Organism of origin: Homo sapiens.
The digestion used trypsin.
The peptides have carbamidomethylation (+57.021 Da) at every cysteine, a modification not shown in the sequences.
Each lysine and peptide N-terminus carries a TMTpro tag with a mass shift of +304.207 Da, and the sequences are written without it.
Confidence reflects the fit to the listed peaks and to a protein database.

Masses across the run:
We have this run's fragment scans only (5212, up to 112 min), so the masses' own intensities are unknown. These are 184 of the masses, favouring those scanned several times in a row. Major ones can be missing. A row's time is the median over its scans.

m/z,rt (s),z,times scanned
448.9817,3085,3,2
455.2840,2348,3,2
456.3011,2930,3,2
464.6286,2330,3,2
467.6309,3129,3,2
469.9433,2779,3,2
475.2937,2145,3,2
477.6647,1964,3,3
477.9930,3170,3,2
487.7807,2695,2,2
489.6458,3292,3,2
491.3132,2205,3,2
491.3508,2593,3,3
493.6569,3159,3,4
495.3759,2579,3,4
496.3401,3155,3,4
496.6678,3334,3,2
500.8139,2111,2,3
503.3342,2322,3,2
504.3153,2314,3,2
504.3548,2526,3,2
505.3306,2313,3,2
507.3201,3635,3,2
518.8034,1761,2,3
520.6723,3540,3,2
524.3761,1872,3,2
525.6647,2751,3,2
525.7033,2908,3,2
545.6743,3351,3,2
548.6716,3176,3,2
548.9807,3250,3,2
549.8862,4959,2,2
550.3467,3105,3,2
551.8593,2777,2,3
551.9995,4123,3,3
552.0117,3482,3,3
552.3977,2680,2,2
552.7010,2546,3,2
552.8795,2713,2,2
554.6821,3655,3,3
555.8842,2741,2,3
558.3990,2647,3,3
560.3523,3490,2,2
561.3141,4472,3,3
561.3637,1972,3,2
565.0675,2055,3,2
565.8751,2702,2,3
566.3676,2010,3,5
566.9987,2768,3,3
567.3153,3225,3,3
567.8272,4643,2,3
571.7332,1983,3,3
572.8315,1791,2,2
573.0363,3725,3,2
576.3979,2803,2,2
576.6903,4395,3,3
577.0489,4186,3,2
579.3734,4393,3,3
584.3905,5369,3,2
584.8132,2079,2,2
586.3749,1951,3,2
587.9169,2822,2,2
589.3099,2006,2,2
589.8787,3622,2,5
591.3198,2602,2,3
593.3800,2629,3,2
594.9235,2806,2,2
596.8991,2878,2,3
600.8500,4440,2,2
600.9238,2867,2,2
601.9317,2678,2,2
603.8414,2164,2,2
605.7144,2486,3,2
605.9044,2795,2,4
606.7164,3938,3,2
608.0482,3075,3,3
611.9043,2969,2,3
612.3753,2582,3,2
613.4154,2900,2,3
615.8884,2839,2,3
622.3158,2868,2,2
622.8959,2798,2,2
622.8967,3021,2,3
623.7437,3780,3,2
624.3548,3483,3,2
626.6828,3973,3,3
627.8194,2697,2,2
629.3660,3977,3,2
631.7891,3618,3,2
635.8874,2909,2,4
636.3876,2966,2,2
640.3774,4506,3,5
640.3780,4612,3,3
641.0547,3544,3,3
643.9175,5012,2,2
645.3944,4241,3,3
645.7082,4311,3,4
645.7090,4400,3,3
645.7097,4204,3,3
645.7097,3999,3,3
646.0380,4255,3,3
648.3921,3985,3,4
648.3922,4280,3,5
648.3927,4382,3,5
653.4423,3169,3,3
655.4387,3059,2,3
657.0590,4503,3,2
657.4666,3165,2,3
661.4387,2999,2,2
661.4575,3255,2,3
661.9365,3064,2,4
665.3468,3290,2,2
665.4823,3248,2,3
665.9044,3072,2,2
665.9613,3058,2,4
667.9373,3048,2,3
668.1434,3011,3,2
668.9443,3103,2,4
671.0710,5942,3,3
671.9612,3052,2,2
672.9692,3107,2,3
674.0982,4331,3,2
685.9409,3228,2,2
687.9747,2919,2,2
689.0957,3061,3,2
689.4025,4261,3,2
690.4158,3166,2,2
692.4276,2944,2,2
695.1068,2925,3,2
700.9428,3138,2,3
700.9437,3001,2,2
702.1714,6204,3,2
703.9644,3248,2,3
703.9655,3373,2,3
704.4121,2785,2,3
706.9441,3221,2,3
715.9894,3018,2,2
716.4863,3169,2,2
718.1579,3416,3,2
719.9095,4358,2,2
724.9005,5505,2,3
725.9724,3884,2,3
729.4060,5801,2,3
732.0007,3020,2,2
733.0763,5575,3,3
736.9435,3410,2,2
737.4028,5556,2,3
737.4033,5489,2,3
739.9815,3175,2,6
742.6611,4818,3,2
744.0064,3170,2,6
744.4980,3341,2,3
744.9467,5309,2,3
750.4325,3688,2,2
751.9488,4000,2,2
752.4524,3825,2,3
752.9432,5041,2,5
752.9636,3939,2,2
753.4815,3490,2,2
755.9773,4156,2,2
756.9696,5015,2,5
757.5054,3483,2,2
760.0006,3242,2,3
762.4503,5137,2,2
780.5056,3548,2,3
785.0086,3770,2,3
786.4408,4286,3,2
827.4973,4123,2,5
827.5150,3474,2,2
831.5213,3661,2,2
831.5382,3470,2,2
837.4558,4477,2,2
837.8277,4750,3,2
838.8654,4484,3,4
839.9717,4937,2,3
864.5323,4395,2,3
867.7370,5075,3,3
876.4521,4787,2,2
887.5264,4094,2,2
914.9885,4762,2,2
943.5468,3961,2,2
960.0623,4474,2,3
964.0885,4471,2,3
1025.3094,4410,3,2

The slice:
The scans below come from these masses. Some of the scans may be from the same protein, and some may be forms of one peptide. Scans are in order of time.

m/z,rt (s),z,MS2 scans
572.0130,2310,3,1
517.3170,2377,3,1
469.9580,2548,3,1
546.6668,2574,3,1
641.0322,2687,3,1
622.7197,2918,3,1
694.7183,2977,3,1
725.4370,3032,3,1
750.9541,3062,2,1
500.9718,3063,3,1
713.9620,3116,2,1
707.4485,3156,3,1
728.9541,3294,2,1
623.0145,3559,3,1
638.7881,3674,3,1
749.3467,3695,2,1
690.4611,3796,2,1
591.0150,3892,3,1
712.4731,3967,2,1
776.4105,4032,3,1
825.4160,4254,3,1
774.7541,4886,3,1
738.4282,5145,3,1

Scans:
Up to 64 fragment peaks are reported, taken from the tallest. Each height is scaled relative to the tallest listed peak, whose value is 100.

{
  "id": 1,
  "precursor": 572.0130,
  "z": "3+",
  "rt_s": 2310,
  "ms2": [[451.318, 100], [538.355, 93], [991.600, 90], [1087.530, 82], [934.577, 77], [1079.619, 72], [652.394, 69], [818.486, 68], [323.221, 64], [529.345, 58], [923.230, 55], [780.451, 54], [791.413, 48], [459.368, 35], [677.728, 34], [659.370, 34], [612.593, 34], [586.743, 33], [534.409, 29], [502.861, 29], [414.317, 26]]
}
Annotated peaks: 451.318 y1+; 538.355 y2+; 652.394 y3+; 780.451 y5+; 934.577 b6+; 991.600 b7+; 818.486 b5-NH3+
Candidate: RFVAGVGANSK (99%)
Protein: GTP-binding protein 10 (GTPBP10, A4D1E9)

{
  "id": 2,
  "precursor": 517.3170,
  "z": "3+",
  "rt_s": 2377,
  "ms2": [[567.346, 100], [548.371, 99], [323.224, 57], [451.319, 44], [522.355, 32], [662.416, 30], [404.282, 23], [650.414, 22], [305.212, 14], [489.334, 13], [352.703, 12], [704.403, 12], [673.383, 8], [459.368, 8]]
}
Annotated peaks: 451.319 y1+; 548.371 y2+; 662.416 y3+; 404.282 b1+; 567.346 b2+; 704.403 b3+; 352.703 b3++; 305.212 intact tag
Candidate: VYHALNPK (99%)
Protein: Transmembrane protein 248 (TMEM248, Q9NWD8)

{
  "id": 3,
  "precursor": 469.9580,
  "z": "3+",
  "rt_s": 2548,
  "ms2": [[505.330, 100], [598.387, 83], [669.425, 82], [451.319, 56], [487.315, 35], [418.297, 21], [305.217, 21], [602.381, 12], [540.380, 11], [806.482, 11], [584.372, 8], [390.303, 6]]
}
Annotated peaks: 451.319 y1+; 598.387 y2+; 669.425 y3+; 806.482 y4+; 418.297 b1+; 505.330 b2+; 602.381 b3+; 487.315 b2-H2O+; 584.372 b3-H2O+; 390.303 a1+
Candidate: LSPHAFK (99%)
Protein: Trans-Golgi network integral membrane protein 2 (TGOLN2, O43493)

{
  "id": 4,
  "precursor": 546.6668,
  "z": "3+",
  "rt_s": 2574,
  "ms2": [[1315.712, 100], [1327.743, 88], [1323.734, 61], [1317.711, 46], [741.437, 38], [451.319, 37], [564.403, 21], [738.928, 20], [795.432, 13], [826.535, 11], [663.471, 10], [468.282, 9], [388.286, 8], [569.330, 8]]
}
Annotated peaks: 451.319 y1+; 564.403 y2+; 663.471 y3+; 826.535 y4+; 468.282 b1+; 569.330 b2+; 795.432 b4-NH3+
Candidate: YTSRYVLK (99%)
Protein: Lamin-B1 (LMNB1, P20700)

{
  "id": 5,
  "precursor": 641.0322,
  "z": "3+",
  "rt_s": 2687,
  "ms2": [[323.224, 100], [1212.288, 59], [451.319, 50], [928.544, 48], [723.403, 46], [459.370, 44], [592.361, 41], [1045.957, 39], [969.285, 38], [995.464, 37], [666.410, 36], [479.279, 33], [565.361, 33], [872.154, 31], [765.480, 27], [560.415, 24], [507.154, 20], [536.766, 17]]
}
Annotated peaks: 451.319 y1+; 565.361 y2+; 666.410 y3+; 765.480 y4+; 928.544 y5+; 479.279 b2+; 592.361 b3+; 723.403 b4+
Candidate: SSLMNRYVTNK (99%)
Protein: Ras-related protein Rab-9A (RAB9A, P51151) (or a close relative)

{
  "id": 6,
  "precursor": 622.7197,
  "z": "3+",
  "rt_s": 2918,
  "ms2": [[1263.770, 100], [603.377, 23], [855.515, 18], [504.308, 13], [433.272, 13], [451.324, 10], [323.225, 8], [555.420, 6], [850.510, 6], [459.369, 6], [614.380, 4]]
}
Annotated peaks: 614.380 y2+; 1263.770 y8+; 433.272 b1+; 504.308 b2+; 603.377 b3+; 850.510 y4-NH3+
Candidate: QAVPISVPRYK (99%)
Protein: Sorting nexin-27 (SNX27, Q96L92)

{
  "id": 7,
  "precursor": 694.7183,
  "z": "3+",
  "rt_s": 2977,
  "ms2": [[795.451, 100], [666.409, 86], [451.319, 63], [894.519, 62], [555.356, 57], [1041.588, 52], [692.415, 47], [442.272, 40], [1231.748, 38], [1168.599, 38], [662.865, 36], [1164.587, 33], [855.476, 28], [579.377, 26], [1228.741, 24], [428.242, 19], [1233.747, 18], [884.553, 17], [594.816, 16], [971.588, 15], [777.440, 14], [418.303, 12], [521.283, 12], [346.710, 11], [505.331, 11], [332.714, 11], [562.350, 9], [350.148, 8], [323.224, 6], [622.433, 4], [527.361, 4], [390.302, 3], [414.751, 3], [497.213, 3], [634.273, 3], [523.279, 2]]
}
Annotated peaks: 451.319 y1+; 579.377 y2+; 666.409 y3+; 795.451 y4+; 894.519 y5+; 1041.588 y6+; 442.272 b1+; 555.356 b2+; 692.415 b3+; 346.710 b3++; 855.476 b4+; 428.242 b4++; 521.283 b5++; 594.816 b6++; 562.350 y2-NH3+; 777.440 y4-H2O+; 527.361 a2+; 350.148 int. YW; 497.213 int. YWF; 634.273 int. HYWF
Candidate: HLHYWFVESQK (99%)
Protein: Lysosomal protective protein (CTSA, P10619)

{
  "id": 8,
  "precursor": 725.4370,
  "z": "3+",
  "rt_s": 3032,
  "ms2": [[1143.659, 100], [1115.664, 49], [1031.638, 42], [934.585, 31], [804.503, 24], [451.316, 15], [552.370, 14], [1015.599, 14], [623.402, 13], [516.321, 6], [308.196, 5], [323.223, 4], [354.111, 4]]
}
Annotated peaks: 451.316 y1+; 552.370 y2+; 623.402 y3+; 934.585 y6+; 1031.638 y7+; 516.321 y7++; 804.503 b4+; 1015.599 b6+; 1143.659 b7+; 1115.664 a7+; 308.196 int. PPL
Candidate: RMVIPNQPPLTATK (99%)
Protein: Lipoma-preferred partner (LPP, Q93052)

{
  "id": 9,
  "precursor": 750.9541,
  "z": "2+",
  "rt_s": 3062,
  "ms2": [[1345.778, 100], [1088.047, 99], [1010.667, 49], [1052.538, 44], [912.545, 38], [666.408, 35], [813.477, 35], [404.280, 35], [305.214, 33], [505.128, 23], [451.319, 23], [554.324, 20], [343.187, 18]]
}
Annotated peaks: 451.319 y1+; 666.408 y3+; 813.477 y4+; 912.545 y5+; 404.280 b1+; 305.214 intact tag
Candidate: VNAVFSQK (99%)
Protein: MyoD family inhibitor domain-containing protein (MDFIC, Q9P1T7)

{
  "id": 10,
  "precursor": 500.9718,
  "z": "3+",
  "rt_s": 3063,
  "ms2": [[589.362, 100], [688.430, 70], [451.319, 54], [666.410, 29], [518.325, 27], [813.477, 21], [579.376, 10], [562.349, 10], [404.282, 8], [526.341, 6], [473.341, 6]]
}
Same neutral mass as scan 9, in a different charge state and at about the same time. The peaks in common include scan 9's b1+, y1+, y3+ and y4+.
Annotated peaks: 451.319 y1+; 579.376 y2+; 666.410 y3+; 813.477 y4+; 404.282 b1+; 518.325 b2+; 589.362 b3+; 688.430 b4+; 562.349 y2-NH3+
Candidate: VNAVFSQK (99%)
Protein: MyoD family inhibitor domain-containing protein (MDFIC, Q9P1T7)

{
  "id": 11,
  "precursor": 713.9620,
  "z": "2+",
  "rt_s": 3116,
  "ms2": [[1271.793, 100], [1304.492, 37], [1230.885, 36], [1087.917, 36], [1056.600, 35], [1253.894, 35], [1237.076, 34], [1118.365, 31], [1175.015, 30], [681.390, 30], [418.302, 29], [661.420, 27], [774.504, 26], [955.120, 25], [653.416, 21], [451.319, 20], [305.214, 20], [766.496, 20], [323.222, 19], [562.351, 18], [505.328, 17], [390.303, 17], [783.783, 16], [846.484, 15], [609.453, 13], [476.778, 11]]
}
Annotated peaks: 451.319 y1+; 653.416 y3+; 766.496 y4+; 418.302 b1+; 505.328 b2+; 562.351 b3+; 661.420 b4+; 774.504 b5+; 390.303 a1+; 305.214 intact tag
Candidate: LSGVITTK (99%)
Protein: Protocadherin-23 (DCHS2, Q6V1P9) (or a close relative)

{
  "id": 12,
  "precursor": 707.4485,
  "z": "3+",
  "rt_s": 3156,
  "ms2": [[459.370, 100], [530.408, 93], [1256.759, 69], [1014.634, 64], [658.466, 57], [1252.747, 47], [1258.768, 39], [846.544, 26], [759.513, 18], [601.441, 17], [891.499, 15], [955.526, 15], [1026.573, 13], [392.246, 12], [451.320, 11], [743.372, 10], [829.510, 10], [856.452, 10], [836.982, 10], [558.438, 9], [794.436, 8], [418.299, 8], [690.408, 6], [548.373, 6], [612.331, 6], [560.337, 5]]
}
Annotated peaks: no ion series assigned
Candidate: unassigned

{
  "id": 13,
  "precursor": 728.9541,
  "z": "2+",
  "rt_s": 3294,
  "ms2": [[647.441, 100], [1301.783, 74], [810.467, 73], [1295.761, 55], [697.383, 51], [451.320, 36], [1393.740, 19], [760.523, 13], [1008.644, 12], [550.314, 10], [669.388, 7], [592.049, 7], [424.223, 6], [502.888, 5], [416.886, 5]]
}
Annotated peaks: 451.320 y1+; 647.441 y3+; 760.523 y4+; 1008.644 y6+; 550.314 b3+; 697.383 b4+; 810.467 b5+; 669.388 a4+
Candidate: GSTFLPVK (99%)
Protein: Platelet-derived growth factor receptor alpha (PDGFRA, P16234)

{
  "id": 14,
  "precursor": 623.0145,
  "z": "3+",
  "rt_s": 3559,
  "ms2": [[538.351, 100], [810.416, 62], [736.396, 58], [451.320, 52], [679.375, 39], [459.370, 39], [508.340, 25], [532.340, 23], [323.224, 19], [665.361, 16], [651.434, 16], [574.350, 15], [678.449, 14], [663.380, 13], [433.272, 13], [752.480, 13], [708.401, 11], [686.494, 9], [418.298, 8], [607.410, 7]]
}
Annotated peaks: 451.320 y1+; 538.351 y2+; 651.434 y3+; 752.480 y4+; 433.272 b1+; 532.340 b2+; 679.375 b3+; 810.416 b4+
Candidate: QVM[Oxidation]MFSATLSK (60%) or QVMM[Oxidation]FSATLSK (35%)
Too few site-determining ions to place the modification firmly.
Protein: Spliceosome RNA helicase DDX39B (DDX39B, Q13838)

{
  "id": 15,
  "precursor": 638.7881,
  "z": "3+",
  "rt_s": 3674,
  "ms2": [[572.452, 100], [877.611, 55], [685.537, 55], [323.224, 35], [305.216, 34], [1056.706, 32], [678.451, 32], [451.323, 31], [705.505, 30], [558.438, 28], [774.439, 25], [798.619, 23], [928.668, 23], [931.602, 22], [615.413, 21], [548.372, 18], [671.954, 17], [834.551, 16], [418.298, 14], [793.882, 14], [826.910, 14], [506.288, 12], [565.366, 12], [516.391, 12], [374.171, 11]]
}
Annotated peaks: no ion series assigned
Candidate: no reliable match

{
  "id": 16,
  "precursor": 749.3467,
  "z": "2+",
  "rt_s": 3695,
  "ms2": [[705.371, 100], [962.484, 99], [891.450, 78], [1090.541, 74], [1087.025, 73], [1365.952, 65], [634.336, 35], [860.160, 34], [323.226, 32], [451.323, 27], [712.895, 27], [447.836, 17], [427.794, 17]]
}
Annotated peaks: 634.336 b3+; 705.371 b4+; 891.450 b5+; 962.484 b6+; 1090.541 b7+
Candidate: AEEAWAQMEE (99%)
Protein: Eukaryotic elongation factor 2 kinase (EEF2K, O00418)

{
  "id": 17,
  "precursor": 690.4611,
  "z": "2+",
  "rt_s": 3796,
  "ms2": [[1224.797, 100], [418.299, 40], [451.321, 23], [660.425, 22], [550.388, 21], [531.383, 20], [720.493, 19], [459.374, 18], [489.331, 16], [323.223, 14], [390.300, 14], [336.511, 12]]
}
Annotated peaks: 451.321 y1+; 550.388 y2+; 720.493 y4+; 418.299 b1+; 531.383 b2+; 660.425 b3+; 390.300 a1+
Candidate: LLEGIVK (55%) or LLELGVK (40%)
More than one sequence is compatible with the scan.
Protein: Nucleoporin NUP42 (NUP42, O15504), if the peptide is right

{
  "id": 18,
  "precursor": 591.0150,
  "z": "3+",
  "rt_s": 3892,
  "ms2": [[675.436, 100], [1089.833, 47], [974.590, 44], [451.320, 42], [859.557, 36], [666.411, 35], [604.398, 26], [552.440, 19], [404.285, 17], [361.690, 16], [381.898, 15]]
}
Annotated peaks: 451.320 y1+; 666.411 y3+; 404.285 b1+; 604.398 b3+; 675.436 b4+; 859.557 b6+; 974.590 b7+
Candidate: VISALADMQSK (99%)
Protein: Kinesin-like protein KIF1C (KIF1C, O43896)

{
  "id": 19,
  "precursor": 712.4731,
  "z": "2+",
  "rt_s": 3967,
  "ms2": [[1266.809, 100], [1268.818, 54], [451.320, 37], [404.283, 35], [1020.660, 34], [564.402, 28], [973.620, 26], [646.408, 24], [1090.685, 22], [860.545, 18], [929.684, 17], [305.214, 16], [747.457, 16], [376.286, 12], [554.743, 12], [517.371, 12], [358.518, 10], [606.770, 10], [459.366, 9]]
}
Annotated peaks: 451.320 y1+; 564.402 y2+; 1020.660 y6+; 404.283 b1+; 517.371 b2+; 646.408 b3+; 747.457 b4+; 860.545 b5+; 973.620 b6+; 376.286 a1+; 305.214 intact tag
Candidate: VLETILK (99%)
Protein: Ectopic P granules protein 5 homolog (EPG5, Q9HCE0)

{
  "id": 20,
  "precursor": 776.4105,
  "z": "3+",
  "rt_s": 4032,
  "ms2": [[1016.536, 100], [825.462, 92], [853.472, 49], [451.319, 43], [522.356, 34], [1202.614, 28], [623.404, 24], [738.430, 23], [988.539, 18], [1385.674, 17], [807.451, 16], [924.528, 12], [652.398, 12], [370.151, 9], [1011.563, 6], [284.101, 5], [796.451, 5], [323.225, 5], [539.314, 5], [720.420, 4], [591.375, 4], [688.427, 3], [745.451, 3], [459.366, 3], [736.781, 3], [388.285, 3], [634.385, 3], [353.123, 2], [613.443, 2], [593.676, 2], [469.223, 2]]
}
Annotated peaks: 451.319 y1+; 522.356 y2+; 623.404 y3+; 738.430 y4+; 825.462 y5+; 924.528 y6+; 1011.563 y7+; 539.314 b2+; 652.398 b3+; 796.451 b5+; 853.472 b6+; 1016.536 b7+; 1202.614 b8+; 720.420 y4-H2O+; 807.451 y5-H2O+; 634.385 b3-H2O+; 1385.674 b10-H2O+; 988.539 a7+
Candidate: FSLSGGYWNSVSDTAK (99%)
Protein: Ribosomal protein S6 kinase alpha-3 (RPS6KA3, P51812)

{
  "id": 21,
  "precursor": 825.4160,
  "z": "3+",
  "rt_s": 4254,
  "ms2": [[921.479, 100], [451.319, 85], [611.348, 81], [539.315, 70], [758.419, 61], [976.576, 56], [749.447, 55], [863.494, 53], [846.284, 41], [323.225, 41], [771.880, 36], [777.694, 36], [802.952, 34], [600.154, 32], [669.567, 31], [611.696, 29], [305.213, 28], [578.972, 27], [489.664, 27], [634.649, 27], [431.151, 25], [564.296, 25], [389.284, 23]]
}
Annotated peaks: 451.319 y1+; 611.348 y2+; 758.419 y3+; 921.479 y4+; 539.315 b2+; 749.447 b4+; 863.494 b5+; 976.576 b6+; 305.213 intact tag
Candidate: SFPLNLGGSDTCYFCK (99%)
Protein: [F-actin]-monooxygenase MICAL2 (MICAL2, O94851)

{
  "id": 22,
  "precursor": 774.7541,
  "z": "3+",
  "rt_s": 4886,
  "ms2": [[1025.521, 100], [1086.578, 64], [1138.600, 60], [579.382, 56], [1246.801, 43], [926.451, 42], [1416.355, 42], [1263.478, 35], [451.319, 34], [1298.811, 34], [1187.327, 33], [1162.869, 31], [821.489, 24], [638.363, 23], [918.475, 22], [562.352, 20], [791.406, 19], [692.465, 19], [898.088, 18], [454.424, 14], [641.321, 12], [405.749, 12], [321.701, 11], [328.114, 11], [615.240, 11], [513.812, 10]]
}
Annotated peaks: 451.319 y1+; 579.382 y2+; 692.465 y3+; 638.363 b2+; 926.451 b4+; 1025.521 b5+; 1138.600 b6+; 562.352 y2-NH3+
Candidate: FWCQVIFDETLQK (99%)
Protein: Activating signal cointegrator 1 complex subunit 2 (ASCC2, Q9H1I8)

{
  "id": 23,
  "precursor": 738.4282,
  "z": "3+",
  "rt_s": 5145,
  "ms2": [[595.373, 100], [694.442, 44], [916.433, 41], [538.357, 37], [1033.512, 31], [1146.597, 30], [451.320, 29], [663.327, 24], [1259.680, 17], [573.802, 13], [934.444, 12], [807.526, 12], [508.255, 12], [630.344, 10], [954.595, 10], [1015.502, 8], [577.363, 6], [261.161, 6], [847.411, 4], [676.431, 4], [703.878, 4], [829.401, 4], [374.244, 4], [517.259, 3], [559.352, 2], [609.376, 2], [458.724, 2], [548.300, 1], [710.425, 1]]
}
Annotated peaks: 451.320 y1+; 538.357 y2+; 595.373 y3+; 694.442 y4+; 807.526 y5+; 954.595 y6+; 548.300 b2+; 663.327 b3+; 847.411 b5+; 934.444 b6+; 1033.512 b7+; 1146.597 b8+; 1259.680 b9+; 577.363 y3-H2O+; 676.431 y4-H2O+; 829.401 b5-H2O+; 916.433 b6-H2O+; 1015.502 b7-H2O+; 261.161 int. LF; 374.244 int. LLF
Candidate: ENDPSSVLLFLVGSK (99%)
Protein: Ras-related protein Rab-34 (RAB34, Q9BZG1)

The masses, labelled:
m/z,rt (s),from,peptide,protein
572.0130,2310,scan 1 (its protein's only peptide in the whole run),RFVAGVGANSK,GTPBP10 (rests on one peptide)
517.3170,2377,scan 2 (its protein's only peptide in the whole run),VYHALNPK,TMEM248 (rests on one peptide)
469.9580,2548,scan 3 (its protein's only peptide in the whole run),LSPHAFK,TGOLN2 (rests on one peptide)
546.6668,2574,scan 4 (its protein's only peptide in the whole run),YTSRYVLK,LMNB1 (rests on one peptide)
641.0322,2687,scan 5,SSLMNRYVTNK,RAB9A (or a close relative)
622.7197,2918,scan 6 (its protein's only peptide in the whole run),QAVPISVPRYK,SNX27 (rests on one peptide)
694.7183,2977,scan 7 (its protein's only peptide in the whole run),HLHYWFVESQK,CTSA (rests on one peptide)
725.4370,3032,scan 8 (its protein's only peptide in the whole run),RMVIPNQPPLTATK,LPP (rests on one peptide)
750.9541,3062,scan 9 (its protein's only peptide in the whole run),VNAVFSQK,MDFIC (rests on one peptide)
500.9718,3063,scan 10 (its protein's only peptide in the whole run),VNAVFSQK,MDFIC (rests on one peptide)
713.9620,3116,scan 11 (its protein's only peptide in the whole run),LSGVITTK,DCHS2 (or a close relative) (rests on one peptide)
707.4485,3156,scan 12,no label,-
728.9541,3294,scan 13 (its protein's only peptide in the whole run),GSTFLPVK,PDGFRA (rests on one peptide)
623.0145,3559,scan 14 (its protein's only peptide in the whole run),QVM[Oxidation]MFSATLSK (site uncertain),DDX39B (rests on one peptide)
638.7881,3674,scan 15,no label,-
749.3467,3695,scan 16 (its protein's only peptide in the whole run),AEEAWAQMEE,EEF2K (rests on one peptide)
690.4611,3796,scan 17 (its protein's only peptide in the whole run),LLEGIVK (uncertain),"NUP42, if the peptide is right (rests on one peptide)"
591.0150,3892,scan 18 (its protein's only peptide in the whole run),VISALADMQSK,KIF1C (rests on one peptide)
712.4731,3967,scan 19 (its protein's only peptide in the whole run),VLETILK,EPG5 (rests on one peptide)
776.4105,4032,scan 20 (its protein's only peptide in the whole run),FSLSGGYWNSVSDTAK,RPS6KA3 (rests on one peptide)
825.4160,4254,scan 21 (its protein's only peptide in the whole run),SFPLNLGGSDTCYFCK,MICAL2 (rests on one peptide)
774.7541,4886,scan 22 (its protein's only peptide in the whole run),FWCQVIFDETLQK,ASCC2 (rests on one peptide)
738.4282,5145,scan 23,ENDPSSVLLFLVGSK,RAB34